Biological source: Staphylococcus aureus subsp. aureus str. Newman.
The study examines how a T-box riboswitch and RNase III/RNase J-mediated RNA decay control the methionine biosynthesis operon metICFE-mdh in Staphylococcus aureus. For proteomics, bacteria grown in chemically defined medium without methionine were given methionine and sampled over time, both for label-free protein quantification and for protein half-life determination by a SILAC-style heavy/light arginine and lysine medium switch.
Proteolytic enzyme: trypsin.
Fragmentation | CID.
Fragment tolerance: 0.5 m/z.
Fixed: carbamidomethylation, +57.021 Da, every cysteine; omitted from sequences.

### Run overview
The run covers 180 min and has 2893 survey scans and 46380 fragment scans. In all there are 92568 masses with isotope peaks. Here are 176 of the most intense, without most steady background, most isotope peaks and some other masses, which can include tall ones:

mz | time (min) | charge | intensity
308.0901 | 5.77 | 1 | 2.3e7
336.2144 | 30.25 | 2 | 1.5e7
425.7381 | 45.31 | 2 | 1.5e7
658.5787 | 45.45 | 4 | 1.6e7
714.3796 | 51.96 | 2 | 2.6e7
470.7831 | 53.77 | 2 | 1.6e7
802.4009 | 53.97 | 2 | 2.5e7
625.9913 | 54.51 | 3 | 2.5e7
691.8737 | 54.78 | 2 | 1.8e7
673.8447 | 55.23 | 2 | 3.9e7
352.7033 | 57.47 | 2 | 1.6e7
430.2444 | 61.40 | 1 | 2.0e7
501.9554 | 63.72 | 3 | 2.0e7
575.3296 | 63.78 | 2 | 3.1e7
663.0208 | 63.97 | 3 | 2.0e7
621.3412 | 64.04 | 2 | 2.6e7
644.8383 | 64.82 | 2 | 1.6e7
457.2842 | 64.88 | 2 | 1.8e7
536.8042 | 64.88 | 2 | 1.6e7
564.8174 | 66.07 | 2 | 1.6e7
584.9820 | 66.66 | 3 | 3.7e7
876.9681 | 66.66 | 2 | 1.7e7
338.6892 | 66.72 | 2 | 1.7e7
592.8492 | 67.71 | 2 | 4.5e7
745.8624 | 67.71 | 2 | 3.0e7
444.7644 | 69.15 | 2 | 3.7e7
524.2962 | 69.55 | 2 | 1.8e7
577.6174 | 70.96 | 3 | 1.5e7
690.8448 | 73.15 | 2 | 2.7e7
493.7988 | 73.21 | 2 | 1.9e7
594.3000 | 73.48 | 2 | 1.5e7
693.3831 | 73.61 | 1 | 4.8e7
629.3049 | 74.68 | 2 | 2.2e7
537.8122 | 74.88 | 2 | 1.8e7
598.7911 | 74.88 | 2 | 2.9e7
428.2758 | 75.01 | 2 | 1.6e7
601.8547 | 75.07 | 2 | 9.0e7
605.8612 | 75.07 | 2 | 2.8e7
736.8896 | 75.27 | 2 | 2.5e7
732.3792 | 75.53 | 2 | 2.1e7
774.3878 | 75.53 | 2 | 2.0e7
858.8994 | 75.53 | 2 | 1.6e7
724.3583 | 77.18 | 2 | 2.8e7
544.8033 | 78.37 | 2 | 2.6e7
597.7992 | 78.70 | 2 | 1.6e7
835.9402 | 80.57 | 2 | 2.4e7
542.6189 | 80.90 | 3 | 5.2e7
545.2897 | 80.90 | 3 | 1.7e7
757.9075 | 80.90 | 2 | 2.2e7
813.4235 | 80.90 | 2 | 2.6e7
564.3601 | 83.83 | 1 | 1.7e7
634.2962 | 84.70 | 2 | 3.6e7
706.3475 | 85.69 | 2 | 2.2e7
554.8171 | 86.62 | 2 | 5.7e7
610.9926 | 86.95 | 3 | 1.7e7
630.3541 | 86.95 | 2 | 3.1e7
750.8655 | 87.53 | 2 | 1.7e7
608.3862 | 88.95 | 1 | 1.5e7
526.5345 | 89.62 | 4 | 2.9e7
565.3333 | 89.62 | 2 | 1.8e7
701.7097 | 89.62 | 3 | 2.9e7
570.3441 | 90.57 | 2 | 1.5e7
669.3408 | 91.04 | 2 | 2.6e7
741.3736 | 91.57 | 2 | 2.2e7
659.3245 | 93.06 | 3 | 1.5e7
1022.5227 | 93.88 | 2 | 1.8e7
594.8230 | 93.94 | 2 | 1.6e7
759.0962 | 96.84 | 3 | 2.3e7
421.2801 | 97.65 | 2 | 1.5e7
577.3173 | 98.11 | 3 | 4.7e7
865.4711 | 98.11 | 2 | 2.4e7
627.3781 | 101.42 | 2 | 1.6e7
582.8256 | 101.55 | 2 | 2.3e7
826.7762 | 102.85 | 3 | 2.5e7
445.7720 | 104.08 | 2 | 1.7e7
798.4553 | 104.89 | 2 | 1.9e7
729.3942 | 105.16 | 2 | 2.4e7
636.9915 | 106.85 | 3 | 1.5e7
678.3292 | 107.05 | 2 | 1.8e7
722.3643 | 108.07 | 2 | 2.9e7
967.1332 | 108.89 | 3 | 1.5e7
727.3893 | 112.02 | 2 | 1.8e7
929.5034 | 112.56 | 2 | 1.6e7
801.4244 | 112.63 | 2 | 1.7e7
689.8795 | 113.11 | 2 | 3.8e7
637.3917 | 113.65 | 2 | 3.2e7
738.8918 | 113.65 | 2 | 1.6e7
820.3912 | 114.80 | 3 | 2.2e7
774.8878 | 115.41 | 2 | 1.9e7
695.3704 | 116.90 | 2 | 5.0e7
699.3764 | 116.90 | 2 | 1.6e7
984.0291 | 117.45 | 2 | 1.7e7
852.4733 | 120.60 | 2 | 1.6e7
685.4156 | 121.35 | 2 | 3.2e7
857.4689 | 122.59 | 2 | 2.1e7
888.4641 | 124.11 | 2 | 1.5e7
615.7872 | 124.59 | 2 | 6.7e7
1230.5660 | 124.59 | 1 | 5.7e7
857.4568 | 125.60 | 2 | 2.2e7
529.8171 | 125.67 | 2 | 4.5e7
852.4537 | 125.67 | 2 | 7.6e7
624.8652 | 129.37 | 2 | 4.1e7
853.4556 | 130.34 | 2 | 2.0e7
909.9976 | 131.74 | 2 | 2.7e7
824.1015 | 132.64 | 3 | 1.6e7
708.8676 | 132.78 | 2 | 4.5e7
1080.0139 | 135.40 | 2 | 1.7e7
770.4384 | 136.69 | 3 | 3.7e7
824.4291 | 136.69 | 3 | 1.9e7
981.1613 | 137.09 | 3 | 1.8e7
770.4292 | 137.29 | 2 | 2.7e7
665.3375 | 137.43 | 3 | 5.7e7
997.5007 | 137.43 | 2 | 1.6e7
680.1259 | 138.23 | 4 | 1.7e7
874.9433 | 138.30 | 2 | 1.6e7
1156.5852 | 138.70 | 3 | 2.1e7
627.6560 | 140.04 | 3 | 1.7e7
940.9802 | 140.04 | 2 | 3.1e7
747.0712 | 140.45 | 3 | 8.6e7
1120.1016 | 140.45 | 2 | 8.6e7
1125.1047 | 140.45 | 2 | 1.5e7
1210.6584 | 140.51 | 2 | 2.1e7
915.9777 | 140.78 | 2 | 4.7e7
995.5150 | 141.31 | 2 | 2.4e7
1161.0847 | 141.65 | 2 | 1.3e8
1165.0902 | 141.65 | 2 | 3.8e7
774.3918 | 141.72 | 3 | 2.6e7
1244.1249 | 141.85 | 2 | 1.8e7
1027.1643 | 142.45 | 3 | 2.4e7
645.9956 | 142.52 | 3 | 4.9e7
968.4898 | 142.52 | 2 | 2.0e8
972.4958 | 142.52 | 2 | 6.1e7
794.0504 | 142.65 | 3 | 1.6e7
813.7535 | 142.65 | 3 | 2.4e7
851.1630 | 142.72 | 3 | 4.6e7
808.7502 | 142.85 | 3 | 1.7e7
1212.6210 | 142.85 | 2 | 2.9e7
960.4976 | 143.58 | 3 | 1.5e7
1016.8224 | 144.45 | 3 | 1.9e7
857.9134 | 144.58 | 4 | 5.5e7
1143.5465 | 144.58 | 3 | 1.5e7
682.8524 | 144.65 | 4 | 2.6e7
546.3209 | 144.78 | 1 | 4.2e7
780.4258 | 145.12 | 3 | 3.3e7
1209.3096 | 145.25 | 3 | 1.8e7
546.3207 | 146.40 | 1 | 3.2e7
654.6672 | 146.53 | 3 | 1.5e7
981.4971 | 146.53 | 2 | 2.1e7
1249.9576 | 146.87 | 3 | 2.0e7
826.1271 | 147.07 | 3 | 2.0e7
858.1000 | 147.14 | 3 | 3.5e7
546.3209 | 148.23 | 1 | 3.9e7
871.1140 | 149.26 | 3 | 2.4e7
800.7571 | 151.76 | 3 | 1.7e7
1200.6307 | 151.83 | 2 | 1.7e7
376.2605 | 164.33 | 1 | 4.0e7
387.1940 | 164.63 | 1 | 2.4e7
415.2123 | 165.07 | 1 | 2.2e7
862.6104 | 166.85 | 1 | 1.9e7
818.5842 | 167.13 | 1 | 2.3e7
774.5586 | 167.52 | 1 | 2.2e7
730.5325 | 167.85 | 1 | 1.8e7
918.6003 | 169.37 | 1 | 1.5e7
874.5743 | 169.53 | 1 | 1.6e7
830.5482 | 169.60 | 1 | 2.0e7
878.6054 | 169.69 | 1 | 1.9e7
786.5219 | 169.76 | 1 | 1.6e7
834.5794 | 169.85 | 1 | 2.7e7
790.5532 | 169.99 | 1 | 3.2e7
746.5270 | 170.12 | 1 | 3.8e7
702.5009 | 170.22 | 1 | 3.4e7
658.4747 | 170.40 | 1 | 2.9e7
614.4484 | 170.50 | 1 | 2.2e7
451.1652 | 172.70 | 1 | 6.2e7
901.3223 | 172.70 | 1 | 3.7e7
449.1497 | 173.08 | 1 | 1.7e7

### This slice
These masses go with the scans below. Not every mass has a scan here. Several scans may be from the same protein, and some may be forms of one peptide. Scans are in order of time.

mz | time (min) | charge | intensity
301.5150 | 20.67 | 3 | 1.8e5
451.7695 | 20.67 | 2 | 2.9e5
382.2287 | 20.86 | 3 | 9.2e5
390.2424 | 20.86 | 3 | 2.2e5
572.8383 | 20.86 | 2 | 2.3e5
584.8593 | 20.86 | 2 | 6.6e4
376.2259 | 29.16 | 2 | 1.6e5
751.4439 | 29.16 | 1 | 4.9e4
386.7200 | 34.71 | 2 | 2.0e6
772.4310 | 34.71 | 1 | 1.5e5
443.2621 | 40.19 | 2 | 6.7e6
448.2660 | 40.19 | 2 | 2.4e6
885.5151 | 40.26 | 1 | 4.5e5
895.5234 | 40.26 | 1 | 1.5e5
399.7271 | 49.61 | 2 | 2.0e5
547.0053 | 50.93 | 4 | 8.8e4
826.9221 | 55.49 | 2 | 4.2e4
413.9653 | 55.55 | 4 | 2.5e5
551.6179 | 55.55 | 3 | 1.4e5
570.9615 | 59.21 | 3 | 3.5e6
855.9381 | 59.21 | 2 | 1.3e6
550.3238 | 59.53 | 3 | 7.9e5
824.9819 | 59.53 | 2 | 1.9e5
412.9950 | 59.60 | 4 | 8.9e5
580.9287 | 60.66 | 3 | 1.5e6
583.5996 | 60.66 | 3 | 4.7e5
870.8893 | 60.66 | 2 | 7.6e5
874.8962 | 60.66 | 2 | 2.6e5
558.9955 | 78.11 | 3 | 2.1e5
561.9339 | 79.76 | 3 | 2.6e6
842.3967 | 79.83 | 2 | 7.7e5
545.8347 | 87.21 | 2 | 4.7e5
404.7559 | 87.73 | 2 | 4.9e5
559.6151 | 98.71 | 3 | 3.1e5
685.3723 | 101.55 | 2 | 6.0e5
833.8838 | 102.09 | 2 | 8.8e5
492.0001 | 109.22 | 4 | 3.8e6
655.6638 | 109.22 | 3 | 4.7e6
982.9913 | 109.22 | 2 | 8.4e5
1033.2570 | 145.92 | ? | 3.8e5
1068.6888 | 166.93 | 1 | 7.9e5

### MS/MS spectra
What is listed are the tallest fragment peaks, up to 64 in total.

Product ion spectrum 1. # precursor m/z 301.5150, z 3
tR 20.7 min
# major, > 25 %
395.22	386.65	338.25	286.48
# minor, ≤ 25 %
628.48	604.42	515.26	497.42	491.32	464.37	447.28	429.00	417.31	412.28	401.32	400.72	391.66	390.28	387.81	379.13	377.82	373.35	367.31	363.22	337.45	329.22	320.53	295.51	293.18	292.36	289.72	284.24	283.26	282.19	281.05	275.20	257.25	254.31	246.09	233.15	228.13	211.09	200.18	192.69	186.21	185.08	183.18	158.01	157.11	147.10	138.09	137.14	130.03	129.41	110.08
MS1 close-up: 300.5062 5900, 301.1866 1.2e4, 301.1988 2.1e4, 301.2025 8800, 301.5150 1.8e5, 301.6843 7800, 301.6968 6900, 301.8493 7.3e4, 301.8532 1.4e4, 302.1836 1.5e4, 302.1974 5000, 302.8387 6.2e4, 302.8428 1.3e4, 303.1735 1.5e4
Fragment assignments: y2²⁺ 138.09, b2-NH3 211.09, b2 228.13, y4²⁺ 246.09, y2 275.20, p-H2O³⁺ 295.51, y6²⁺ 338.25, y7²⁺ 395.22, y4 491.32, y5 604.42
Sequence: LNALTDKK
Conf.: very high, 99%

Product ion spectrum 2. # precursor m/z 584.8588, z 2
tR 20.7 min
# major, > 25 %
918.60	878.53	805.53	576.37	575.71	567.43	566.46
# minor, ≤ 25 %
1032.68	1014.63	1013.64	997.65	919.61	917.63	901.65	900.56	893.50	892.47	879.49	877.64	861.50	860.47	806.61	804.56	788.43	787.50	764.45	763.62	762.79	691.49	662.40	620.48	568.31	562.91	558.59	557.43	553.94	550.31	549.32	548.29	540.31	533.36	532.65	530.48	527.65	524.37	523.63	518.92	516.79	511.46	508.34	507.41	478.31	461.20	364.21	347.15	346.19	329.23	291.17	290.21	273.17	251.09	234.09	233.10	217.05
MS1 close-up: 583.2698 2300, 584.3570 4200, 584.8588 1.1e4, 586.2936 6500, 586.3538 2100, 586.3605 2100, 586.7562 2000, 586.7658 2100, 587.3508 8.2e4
Fragment assignments: b2-H2O 233.10, b2-NH3 234.09, b2 251.09, y2-H2O 273.17, y2 291.17, b3-H2O or y6²⁺ 346.19, b3 364.21, b4-NH3 461.20, b4 478.31, y4 507.41, y4 isotope 508.34, b5 549.32, b5 isotope 550.31, p-H2O²⁺ 575.71, y5 620.48, b6 662.40, y6 691.49, b7 763.62, y7-H2O 787.50, y7 805.53, y7 isotope 806.61, b8-H2O 860.47, b8-NH3 861.50, b8 878.53, b8 isotope 879.49, y8-H2O 900.56, y8 918.60, y8 isotope 919.61, b9-NH3 997.65, b9 1014.63
Sequence: NK(+8)LNALTDK(+8)K(+8)
Conf.: very high, 99%

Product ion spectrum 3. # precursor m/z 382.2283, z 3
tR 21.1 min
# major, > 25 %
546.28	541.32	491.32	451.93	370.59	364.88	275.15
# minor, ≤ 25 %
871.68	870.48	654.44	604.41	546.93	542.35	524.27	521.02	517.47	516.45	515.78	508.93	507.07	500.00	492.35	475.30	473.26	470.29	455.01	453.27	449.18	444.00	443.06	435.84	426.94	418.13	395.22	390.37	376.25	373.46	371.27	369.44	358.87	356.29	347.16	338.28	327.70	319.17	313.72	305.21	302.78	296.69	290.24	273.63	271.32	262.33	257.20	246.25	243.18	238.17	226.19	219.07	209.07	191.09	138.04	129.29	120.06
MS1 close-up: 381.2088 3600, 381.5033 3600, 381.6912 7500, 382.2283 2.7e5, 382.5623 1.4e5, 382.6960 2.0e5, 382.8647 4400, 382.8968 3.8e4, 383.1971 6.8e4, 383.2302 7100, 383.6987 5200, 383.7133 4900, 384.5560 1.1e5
Against scan 1, this peptide measures about 242.14 Da heavier. The peaks in common include that scan's y2, y4, y4²⁺, y5 and y7²⁺. Shifted by that mass: that scan's b2 to 470.29 (b4 here).
Fragment assignments: b2 243.18, y4²⁺ 246.25, y2-H2O 257.20, b5²⁺ 271.32, y2 275.15, y5²⁺ 302.78, y6²⁺ or b3-H2O 338.28, b3 356.29, p-H2O³⁺ 376.25, y3 390.37, y7²⁺ 395.22, b8-H2O²⁺ 426.94, b8²⁺ 435.84, y8²⁺ 451.93, b4-NH3 453.27, b4 470.29, y4-H2O 473.26, y4 491.32, y4 isotope 492.35, b9²⁺ 500.00, y9²⁺ 515.78, b5 541.32, b5 isotope 542.35, y5 604.41, b6 654.44, b8 870.48, b8 isotope 871.68
Sequence: NKLNALTDKK
Conf.: very high, 99%

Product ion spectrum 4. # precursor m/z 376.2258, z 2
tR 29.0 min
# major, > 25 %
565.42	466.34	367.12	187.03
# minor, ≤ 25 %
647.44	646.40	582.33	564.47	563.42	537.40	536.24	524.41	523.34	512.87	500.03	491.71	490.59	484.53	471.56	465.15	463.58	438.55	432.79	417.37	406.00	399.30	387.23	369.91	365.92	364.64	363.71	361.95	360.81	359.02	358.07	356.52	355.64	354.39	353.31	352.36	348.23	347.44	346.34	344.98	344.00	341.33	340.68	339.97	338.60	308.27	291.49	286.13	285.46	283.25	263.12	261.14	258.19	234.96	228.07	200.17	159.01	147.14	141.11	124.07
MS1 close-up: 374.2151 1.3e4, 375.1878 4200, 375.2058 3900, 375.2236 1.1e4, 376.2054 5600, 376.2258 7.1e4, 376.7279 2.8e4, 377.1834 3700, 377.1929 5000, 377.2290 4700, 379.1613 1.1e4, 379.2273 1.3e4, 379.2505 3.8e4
Fragment assignments: a2 159.01, b2 187.03, a3 258.19, b3 286.13, y3 353.31, y3 isotope 354.39, p-H2O²⁺ 367.12, b4 399.30, y4 466.34, y5 565.42
Sequence: GEVLPTK(+8)
Conf.: high, 95%

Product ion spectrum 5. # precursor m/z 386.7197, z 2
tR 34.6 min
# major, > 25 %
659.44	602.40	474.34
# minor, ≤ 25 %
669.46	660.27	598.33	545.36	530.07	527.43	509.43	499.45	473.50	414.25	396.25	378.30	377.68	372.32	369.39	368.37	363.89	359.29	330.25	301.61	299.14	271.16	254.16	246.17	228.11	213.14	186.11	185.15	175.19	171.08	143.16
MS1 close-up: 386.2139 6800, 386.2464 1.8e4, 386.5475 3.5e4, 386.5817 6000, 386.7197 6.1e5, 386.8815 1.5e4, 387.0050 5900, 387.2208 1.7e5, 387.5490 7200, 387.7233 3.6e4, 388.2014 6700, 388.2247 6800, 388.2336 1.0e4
Fragment assignments: a2 143.16, b2 171.08, y1 175.19, y2 246.17, a4 271.16, b4 299.14, y7²⁺ 330.25, y3 359.29, p-H2O²⁺ 377.68, b5-H2O 396.25, b5 414.25, y4 474.34, b6-H2O 509.43, y5 545.36, b7 598.33, y6 602.40, y7 659.44, y7 isotope 660.27
Sequence: LGGADIAR
Conf.: very high, 99%

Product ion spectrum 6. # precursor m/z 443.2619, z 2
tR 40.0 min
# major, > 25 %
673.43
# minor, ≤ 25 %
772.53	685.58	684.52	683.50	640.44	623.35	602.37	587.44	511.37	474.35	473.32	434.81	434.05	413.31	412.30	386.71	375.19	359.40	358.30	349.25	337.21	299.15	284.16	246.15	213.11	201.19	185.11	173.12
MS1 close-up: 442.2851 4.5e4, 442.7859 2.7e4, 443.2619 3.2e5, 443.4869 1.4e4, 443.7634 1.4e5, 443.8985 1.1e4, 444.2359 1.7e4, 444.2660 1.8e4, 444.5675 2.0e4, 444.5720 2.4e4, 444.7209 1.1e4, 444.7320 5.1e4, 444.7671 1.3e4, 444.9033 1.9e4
Fragment assignments: a2 185.11, b2 213.11, y2 246.15, b3 284.16, y6²⁺ 337.21, b4 413.31, y4 473.32, y5 602.37, b6 640.44, y6 673.43, a7 683.50, y7 772.53
Sequence: LVAENIAR
Conf.: very high, 99%

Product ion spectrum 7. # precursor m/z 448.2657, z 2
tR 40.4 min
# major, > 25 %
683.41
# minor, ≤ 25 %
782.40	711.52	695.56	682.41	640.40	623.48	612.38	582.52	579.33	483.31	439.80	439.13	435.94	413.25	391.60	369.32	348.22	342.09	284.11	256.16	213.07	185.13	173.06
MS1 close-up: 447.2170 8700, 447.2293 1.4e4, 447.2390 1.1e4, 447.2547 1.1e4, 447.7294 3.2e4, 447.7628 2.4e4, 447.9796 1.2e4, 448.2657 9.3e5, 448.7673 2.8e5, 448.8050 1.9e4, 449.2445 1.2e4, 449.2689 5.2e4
Compared with scan 6, the neutral mass is about 10.01 Da heavier. Shared peaks include that scan's b2, b3, b4 and b6. Moved by the same mass, divided by the ion's charge: scan 6's y2 to 256.16, y4 to 483.31, y5 to 612.38, y6 to 683.41, y6²⁺ to 342.09.
Fragment assignments: y1 185.13, b2 213.07, y2 256.16, b3 284.11, y6²⁺ 342.09, b4 413.25, p-H2O²⁺ 439.13, y4 483.31, y5 612.38, b6 640.40, y6 683.41, y7 782.40
Sequence: LVAENIAR(+10)
Conf.: very high, 99%

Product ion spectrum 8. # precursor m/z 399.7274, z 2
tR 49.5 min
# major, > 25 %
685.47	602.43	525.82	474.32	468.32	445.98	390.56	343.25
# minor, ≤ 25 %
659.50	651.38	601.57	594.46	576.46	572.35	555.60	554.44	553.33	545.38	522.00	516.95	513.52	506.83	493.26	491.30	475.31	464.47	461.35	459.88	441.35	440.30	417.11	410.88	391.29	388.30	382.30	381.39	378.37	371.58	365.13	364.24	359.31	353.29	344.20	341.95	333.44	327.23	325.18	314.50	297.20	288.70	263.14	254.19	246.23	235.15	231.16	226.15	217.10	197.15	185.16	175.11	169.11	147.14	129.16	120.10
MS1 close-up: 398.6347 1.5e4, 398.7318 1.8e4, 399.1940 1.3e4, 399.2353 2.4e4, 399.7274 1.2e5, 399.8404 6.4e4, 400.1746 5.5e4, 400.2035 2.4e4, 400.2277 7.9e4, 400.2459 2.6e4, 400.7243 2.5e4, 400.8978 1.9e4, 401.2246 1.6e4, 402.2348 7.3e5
Fragment assignments: a2 169.11, y1 175.11, b2 197.15, a3 226.15, y2 246.23, b3 254.19, b4 325.18, y3 359.31, p-H2O²⁺ 390.56, b5 440.30, b5 isotope 441.35, y4 474.32, y4 isotope 475.31, y5 545.38, b6 553.33, y6 602.43, y7 659.50
Sequence: (+26)-LGGADIAR
Conf.: low, 45%

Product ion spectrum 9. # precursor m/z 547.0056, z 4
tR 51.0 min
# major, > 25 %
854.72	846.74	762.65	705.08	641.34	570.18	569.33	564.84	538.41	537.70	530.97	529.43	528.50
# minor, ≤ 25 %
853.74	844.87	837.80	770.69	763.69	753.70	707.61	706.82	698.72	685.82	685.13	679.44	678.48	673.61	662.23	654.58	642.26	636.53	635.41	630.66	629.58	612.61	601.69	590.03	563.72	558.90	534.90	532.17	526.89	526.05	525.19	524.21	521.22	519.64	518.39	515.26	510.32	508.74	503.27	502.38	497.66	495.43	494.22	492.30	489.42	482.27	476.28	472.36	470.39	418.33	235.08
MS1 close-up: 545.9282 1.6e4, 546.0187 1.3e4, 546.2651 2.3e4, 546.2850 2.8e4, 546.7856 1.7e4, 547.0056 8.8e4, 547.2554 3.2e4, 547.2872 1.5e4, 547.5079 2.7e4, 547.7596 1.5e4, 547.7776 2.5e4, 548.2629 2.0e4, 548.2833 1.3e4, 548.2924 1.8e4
Fragment assignments: b4-H2O 476.28, b4 494.22, y14³⁺ 564.84, y9²⁺ 590.03, y16³⁺ 636.53, y10²⁺ 654.58, b6 662.23, y11²⁺ 705.08, y12²⁺ 762.65, y14²⁺ 846.74
Sequence: MM(ox)SQPADTEEGRIEQYKR
Conf.: low, 50%
Other contenders: M(ox)MSQPADTEEGRIEQYKR (low, 50%)

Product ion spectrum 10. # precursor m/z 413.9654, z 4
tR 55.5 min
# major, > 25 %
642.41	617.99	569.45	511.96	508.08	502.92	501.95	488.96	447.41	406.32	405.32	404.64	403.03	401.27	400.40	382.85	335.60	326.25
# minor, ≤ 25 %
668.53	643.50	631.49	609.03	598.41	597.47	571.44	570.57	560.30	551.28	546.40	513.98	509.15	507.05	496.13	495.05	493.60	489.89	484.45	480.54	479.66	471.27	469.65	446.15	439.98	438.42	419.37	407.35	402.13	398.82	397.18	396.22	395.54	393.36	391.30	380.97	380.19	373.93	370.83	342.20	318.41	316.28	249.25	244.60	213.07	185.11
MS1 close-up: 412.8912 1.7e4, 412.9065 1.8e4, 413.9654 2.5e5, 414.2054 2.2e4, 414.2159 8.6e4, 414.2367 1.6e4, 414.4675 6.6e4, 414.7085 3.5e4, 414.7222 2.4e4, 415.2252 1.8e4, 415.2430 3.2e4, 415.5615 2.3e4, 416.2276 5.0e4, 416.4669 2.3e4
Fragment assignments: y7²⁺ 382.85, b4 419.37, y4 or y8-H2O²⁺ 438.42, y8²⁺ 447.41, b9²⁺ 501.95, b14³⁺ or y9-H2O²⁺ 502.92, y9²⁺ 511.96, y10²⁺ 569.45, y11²⁺ 617.99, y12²⁺ 668.53
Sequence: IGFTPDEEIGRGPHK
Conf.: very high, 99%

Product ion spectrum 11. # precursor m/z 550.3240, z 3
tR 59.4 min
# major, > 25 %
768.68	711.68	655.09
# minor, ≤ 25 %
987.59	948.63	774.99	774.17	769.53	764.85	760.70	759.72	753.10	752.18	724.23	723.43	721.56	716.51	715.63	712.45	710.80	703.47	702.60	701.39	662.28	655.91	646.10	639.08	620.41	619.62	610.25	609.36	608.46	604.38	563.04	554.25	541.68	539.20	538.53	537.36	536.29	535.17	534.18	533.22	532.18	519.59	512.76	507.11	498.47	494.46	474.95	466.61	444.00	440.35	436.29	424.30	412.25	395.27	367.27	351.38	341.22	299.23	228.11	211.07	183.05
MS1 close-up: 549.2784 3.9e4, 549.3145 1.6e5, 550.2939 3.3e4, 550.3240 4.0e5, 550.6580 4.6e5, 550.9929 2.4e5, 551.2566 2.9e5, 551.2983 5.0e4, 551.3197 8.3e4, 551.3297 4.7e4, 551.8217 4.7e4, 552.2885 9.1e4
Fragment assignments: b2-NH3 211.07, b2 228.11, b3 341.22, y7²⁺ 351.38, b4 412.25, b9²⁺ or y14³⁺ 474.95, y10²⁺ 494.46, y11²⁺ 563.04, y12²⁺ 619.62, y13²⁺ 655.09, y7 701.39, y14²⁺ 711.68, b15²⁺ 752.18, y15²⁺ 768.68
Sequence: INIAIHTGKPGMVIGK
Conf.: very high, 99%

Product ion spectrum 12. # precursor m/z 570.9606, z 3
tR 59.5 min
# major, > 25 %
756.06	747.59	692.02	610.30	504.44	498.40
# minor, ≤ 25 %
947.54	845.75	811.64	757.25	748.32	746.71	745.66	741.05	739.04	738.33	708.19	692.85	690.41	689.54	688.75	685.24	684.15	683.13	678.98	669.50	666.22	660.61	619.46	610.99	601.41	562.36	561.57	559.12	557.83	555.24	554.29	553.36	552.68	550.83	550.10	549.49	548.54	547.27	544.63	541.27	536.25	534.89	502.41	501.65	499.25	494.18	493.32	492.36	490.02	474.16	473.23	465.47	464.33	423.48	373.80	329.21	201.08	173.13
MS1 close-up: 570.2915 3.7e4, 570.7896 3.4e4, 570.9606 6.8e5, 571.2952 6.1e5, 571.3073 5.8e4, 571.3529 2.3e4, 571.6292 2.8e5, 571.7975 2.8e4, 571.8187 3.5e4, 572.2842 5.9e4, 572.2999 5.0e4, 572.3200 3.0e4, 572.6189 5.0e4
Fragment assignments: a2 173.13, b2 201.08, b3 329.21, y6²⁺ 373.80, y7²⁺ 423.48, b4 492.36, b4 isotope 493.32, y9²⁺ 502.41, y13³⁺ 504.44, y4 536.25, y10-H2O²⁺ 557.83, y11²⁺ 610.30, y12²⁺ 692.02, y6 746.71, y13²⁺ 756.06, b9-H2O 947.54
Sequence: AEQYSEGTVPLHTLR(+10)
Conf.: very high, 99%

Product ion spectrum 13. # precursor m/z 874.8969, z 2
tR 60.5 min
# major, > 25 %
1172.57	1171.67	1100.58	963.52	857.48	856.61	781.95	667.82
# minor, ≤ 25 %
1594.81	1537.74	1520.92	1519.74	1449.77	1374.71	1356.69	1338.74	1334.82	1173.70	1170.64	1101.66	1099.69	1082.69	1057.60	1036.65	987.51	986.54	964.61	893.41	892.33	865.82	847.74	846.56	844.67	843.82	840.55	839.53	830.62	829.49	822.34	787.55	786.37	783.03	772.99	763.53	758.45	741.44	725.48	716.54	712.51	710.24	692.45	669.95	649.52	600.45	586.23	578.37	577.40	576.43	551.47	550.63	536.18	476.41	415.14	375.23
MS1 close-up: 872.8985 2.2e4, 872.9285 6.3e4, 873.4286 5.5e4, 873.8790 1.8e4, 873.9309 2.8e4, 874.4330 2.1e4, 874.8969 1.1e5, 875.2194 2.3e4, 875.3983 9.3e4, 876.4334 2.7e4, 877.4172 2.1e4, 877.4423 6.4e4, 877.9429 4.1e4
Fragment assignments: y3 375.23, b4 415.14, y4 476.41, y5 577.40, b5 578.37, b6 649.52, y12²⁺ 667.82, y6 692.45, y13²⁺ 725.48, a7 758.45, y7 763.53, y14-H2O²⁺ 772.99, y14²⁺ 781.95, b7 786.37, b7 isotope 787.55, a8 829.49, p-H2O²⁺ 865.82, y8 892.33, y8 isotope 893.41, y9 963.52, y9 isotope 964.61, b9 986.54, b9 isotope 987.51, b10 1057.60, y10-H2O 1082.69, y10 1100.58, y10 isotope 1101.66, y11 1171.67, y12 1334.82, b13-H2O 1356.69, b13 1374.71, y13 1449.77, b14-H2O 1519.74, b14-H2O isotope 1520.92, b14 1537.74, b15 1594.81
Sequence: ADIDYAHAEADTTYGK(+8)
Conf.: very high, 99%

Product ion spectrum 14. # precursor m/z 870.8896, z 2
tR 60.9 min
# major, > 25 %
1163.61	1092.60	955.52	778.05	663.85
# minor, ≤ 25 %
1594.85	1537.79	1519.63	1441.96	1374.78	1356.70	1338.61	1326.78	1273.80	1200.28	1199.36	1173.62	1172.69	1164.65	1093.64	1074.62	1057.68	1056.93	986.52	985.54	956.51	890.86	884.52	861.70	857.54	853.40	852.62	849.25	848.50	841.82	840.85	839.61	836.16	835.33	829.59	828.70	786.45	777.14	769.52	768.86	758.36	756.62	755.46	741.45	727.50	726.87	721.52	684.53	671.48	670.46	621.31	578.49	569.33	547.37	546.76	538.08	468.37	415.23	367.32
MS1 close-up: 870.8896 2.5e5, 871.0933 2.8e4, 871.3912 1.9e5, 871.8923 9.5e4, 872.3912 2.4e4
Against scan 13, this peptide measures about 8.01 Da lighter. The peaks in common include that scan's b4, b5, b7, b9, b10, b13 and b15. Shifted by that mass: that scan's y3 to 367.32, y4 to 468.37, y5 to 569.33, y6 to 684.53, y7 to 755.46.
Fragment assignments: y3 367.32, b4 415.23, y4 468.37, y10²⁺ 546.76, y5 569.33, b5 578.49, a6 621.31, y12²⁺ 663.85, y6 684.53, y13²⁺ 721.52, y7 755.46, y7 isotope 756.62, a7 758.36, y14²⁺ 778.05, b7 786.45, y15²⁺ 835.33, b8-H2O 839.61, b8 857.54, y8 884.52, y9 955.52, y9 isotope 956.51, b9 986.52, b10 1057.68, y10-H2O 1074.62, y10 1092.60, y10 isotope 1093.64, y11 1163.61, y11 isotope 1164.65, b11 1172.69, b11 isotope 1173.62, y12 1326.78, b13-H2O 1356.70, b13 1374.78, b14-H2O 1519.63, b15 1594.85
Sequence: ADIDYAHAEADTTYGK
Conf.: very high, 99%

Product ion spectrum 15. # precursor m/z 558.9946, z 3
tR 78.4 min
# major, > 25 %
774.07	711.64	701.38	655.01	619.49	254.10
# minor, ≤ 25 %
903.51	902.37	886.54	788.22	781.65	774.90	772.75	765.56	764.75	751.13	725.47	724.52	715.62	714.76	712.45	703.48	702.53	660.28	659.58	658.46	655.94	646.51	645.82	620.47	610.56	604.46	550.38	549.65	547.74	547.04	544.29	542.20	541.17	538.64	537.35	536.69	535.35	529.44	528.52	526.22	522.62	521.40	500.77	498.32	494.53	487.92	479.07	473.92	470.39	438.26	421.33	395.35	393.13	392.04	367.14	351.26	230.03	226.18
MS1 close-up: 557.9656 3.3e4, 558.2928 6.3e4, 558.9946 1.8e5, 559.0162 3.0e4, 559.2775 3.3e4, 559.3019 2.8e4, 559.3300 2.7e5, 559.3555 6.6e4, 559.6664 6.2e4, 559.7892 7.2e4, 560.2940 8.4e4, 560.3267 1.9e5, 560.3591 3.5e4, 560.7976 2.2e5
Relative to scan 11, the neutral mass is about 26.01 Da heavier. Recurring here: scan 11's y7, y12²⁺, y13²⁺ and y14²⁺. Moved by the same mass: that scan's b2 to 254.10, b3 to 367.14, b4 to 438.26.
Fragment assignments: a2 226.18, b2 254.10, b3 367.14, b4 438.26, b9²⁺ 487.92, b10²⁺ 536.69, y6 604.46, y12²⁺ 619.49, y13-H2O²⁺ 645.82, y13²⁺ 655.01, y7 701.38, y14²⁺ 711.64, y9 886.54
Sequence: (+26)-INIAIHTGKPGMVIGK
Conf.: low, 60%

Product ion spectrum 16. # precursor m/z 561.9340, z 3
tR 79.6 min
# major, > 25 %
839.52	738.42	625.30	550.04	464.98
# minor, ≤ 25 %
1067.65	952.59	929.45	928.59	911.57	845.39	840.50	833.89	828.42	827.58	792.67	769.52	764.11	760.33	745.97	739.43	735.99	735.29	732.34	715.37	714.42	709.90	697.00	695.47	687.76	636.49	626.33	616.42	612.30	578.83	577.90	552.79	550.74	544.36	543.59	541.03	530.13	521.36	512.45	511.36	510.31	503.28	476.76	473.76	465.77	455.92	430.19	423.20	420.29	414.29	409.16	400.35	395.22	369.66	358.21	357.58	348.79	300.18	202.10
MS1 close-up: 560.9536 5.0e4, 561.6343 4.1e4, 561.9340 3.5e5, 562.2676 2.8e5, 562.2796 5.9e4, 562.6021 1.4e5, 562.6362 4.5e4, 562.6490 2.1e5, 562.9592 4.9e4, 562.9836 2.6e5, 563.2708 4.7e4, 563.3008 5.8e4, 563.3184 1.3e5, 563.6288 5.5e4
Fragment assignments: y3 395.22, b7-H2O²⁺ 414.29, y7²⁺ 420.29, b7²⁺ 423.20, y12³⁺ or b8-H2O²⁺ 464.98, b8²⁺ 473.76, y8²⁺ 476.76, y4 510.31, y4 isotope 511.36, y10²⁺ 577.90, y5 625.30, y5 isotope 626.33, b11-H2O²⁺ 636.49, y12²⁺ 697.00, b6-H2O 714.42, b6-NH3 715.37, b6 732.34, y6 738.42, y6 isotope 739.43, b7-NH3 828.42, y7 839.52, y7 isotope 840.50, b7 845.39, b8-NH3 929.45, y8 952.59, y9 1067.65
Sequence: QYTHSDITLDDFTK
Conf.: very high, 99%

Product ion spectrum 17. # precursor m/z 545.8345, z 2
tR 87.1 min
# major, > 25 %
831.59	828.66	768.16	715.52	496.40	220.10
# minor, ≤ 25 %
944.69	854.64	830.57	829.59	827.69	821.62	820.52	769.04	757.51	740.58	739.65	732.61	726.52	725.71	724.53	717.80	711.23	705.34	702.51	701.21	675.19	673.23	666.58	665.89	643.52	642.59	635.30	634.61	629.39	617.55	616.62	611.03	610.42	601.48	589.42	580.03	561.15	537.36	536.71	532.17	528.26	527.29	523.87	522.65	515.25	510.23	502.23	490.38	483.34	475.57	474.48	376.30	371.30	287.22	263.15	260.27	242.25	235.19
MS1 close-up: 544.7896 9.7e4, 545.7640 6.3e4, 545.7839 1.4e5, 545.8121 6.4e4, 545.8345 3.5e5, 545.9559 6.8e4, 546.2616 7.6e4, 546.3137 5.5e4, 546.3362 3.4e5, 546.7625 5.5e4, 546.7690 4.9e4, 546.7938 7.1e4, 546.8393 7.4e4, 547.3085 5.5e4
Fragment assignments: a2 235.19, y2-H2O 242.25, y2 260.27, b2 263.15, y3-H2O 371.30, b3 376.30, y8²⁺ 483.34, b4 490.38, p-H2O²⁺ 536.71, b5 589.42, y5 601.48, b6 702.51, y6 715.52, y7 828.66, y7 isotope 829.59, b7 831.59, b8 944.69
Sequence: (+26)-VHINVIEIK
Conf.: high, 85%

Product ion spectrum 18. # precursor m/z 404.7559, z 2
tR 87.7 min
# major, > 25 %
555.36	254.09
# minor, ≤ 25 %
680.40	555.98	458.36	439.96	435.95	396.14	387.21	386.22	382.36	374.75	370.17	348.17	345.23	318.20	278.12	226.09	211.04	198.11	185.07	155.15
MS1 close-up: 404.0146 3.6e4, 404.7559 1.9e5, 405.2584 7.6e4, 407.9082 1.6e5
Fragment assignments: a2 226.09, b2 254.09, y5²⁺ 278.12, y3 345.23, y5 555.36
Sequence: (+26)-INPIGLR
Conf.: moderate, 75%

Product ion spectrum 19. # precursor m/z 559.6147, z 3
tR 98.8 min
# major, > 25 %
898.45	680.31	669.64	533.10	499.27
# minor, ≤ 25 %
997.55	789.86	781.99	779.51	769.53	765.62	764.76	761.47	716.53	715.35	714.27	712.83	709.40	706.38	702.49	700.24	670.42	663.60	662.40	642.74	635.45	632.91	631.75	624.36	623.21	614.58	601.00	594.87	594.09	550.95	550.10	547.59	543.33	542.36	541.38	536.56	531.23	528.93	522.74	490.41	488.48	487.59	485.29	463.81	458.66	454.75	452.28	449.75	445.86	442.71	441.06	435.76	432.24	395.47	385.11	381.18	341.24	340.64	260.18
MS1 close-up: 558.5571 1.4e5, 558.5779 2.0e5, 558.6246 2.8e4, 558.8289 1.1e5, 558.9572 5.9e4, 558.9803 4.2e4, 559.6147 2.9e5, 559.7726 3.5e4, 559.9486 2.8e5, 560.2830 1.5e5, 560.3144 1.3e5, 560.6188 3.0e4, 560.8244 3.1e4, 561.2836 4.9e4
Fragment assignments: y2 260.18, y4 432.24, y8-H2O²⁺ 445.86, b8²⁺ 449.75, b9²⁺ 499.27, y5 533.10, b11²⁺ 623.21, y6-H2O 662.40, y6 680.31, b13-H2O²⁺ 700.24, b13²⁺ 709.40, y7 779.51, b8 898.45, b9 997.55
Sequence: ALNHDFAEVFTGDIK
Conf.: very high, 99%

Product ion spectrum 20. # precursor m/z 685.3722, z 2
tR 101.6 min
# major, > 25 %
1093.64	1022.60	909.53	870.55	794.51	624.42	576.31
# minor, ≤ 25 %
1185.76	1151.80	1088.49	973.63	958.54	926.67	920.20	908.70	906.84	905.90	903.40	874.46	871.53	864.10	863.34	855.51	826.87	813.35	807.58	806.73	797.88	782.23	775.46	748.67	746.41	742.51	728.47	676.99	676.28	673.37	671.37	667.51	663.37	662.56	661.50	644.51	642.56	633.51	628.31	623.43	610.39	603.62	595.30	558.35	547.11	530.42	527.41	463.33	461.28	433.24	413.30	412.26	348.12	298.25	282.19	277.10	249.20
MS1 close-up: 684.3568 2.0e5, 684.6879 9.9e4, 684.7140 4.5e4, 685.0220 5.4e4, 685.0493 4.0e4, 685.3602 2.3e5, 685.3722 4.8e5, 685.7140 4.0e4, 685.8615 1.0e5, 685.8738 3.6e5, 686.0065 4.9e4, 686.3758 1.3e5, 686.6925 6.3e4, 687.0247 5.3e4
Fragment assignments: a2 249.20, b2 277.10, y2 298.25, b3 348.12, y3 412.26, y3 isotope 413.30, a4 433.24, b4 461.28, y4 527.41, b5-H2O 558.35, b5 576.31, y5 624.42, y6-H2O 663.37, b6-H2O 671.37, p-H2O²⁺ 676.28, b7-H2O 728.47, b7 746.41, y7 794.51, y8 909.53, b9 958.54, y9 1022.60, y10 1093.64, b11 1185.76
Sequence: YLALDLGPDNIR(+10)
Conf.: very high, 99%

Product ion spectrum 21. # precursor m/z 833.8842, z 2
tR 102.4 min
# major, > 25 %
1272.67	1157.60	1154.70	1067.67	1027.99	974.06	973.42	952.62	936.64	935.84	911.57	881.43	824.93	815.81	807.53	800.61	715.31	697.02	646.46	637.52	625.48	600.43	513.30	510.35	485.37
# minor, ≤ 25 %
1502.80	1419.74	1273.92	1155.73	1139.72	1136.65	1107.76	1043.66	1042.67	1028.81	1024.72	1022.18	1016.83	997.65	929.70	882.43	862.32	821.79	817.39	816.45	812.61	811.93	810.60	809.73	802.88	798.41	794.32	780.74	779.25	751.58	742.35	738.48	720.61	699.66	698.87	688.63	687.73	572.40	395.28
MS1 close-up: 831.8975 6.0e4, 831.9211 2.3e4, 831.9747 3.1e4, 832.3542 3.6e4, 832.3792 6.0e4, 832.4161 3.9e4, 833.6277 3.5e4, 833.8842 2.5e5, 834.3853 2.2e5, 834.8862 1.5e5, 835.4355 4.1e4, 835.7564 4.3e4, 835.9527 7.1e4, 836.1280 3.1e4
Compared with scan 16, the neutral mass is about 17.03 Da lighter. Recurring here: that scan's y3, y4, y5, y6, y8, y9 and y12²⁺. Moved by the same mass: scan 16's b6 to 715.31.
Fragment assignments: y3 395.28, a4 485.37, y4 510.35, b4 513.30, a5 572.40, b5 600.43, y5 625.48, y11²⁺ 646.46, y12²⁺ 697.02, b6 715.31, y6 738.48, p-H2O²⁺ 824.93, y8 952.62, b9 1042.67, y9 1067.67, y10-H2O 1136.65, y10 1154.70, y10 isotope 1155.73, b10 1157.60, b11 1272.67, b12 1419.74, b13-H2O 1502.80
Sequence: (pyro)-QYTHSDITLDDFTK
Conf.: very high, 99%

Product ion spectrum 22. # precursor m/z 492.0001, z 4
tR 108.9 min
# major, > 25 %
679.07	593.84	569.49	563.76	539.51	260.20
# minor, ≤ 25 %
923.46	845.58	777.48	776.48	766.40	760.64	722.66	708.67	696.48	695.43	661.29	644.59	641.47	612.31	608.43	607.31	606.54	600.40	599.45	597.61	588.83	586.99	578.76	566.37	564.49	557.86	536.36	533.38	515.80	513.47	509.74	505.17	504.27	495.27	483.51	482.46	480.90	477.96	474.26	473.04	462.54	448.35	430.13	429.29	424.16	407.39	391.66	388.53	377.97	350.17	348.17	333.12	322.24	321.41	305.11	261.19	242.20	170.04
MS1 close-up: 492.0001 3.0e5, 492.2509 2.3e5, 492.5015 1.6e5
Fragment assignments: y2-H2O 242.20, y2 260.20, a2 322.24, b2 350.17, y8²⁺ 477.96, y4 504.27, y9²⁺ 513.47, y14³⁺ 539.51, b14³⁺ 569.49, y10²⁺ 586.99, y15³⁺ 593.84, b10²⁺ 606.54, y5 641.47, y11²⁺ 644.59, b5-NH3 661.29, b7-NH3 923.46
Sequence: WYAEKDFASLLHEDLK
Conf.: very high, 99%

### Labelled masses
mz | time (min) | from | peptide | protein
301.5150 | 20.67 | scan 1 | LNALTDKK | rpsC
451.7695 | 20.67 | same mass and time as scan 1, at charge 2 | LNALTDKK | rpsC
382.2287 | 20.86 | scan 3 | NKLNALTDKK | rpsC
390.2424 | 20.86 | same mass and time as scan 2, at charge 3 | NK(+8)LNALTDK(+8)K(+8) | rpsC
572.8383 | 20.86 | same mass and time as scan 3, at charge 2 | NKLNALTDKK | rpsC
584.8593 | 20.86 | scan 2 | NK(+8)LNALTDK(+8)K(+8) | rpsC
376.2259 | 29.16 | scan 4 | GEVLPTK(+8) | rpsC
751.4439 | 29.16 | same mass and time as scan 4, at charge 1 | GEVLPTK(+8) | rpsC
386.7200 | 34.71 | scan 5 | LGGADIAR | rpsC
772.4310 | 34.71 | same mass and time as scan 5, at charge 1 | LGGADIAR | rpsC
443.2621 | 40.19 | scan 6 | LVAENIAR | rpsC
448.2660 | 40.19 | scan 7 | LVAENIAR(+10) | rpsC
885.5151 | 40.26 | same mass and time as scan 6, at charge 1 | LVAENIAR | rpsC
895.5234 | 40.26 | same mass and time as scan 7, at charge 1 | LVAENIAR(+10) | rpsC
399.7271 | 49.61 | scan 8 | (+26)-LGGADIAR (only a guess) | rpsC, if the peptide is right
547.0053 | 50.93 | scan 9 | MM(ox)SQPADTEEGRIEQYKR (site uncertain) | SAV2581
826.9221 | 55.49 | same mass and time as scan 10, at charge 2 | IGFTPDEEIGRGPHK | pepT
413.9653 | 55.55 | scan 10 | IGFTPDEEIGRGPHK | pepT
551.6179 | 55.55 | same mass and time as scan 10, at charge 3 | IGFTPDEEIGRGPHK | pepT
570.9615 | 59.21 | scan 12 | AEQYSEGTVPLHTLR(+10) | rpsC
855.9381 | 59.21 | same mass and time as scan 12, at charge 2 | AEQYSEGTVPLHTLR(+10) | rpsC
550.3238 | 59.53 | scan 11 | INIAIHTGKPGMVIGK | rpsC
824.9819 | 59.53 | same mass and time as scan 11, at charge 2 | INIAIHTGKPGMVIGK | rpsC
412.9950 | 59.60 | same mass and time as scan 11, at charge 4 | INIAIHTGKPGMVIGK | rpsC
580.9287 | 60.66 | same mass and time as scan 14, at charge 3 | ADIDYAHAEADTTYGK | rpsC
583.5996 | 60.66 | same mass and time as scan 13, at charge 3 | ADIDYAHAEADTTYGK(+8) | rpsC
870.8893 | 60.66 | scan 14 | ADIDYAHAEADTTYGK | rpsC
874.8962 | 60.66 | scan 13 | ADIDYAHAEADTTYGK(+8) | rpsC
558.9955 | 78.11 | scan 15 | (+26)-INIAIHTGKPGMVIGK (uncertain) | rpsC, if the peptide is right
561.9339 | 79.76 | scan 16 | QYTHSDITLDDFTK | SAV2581
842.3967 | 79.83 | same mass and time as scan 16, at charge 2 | QYTHSDITLDDFTK | SAV2581
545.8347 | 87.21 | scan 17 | (+26)-VHINVIEIK | rpsC
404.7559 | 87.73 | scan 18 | (+26)-INPIGLR (uncertain) | rpsC, if the peptide is right
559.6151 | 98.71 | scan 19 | ALNHDFAEVFTGDIK | Uncharacterized protein (A0A0H3K7K3)
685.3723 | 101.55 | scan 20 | YLALDLGPDNIR(+10) | Enoyl-[acyl-carrier-protein] reductase [NADPH] (A0A0H3K7V7)
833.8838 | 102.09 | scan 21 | (pyro)-QYTHSDITLDDFTK | SAV2581
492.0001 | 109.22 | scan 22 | WYAEKDFASLLHEDLK | rpsC
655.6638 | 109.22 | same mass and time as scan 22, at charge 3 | WYAEKDFASLLHEDLK | rpsC
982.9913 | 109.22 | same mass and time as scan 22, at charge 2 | WYAEKDFASLLHEDLK | rpsC
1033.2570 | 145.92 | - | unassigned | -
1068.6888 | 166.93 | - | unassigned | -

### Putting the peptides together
- Scans 1, 2, 3, 4, 5, 6, 7, 11, 12, 13, 14, 17 and 22: 10 peptides of Small ribosomal subunit protein uS3 (rpsC, A6QJ86). These scans cover residues 22-37, 63-78, 88-106, 114-121, 156-194 and 204-210 of its 217 residues. Scans 8, 15 and 18 may belong here too.
- Scans 9, 16 and 21: 2 peptides of Uncharacterized hydrolase SAV2581 (SAV2581, Q99R57). These scans cover residues 176-193 and 204-217 of its 276 residues.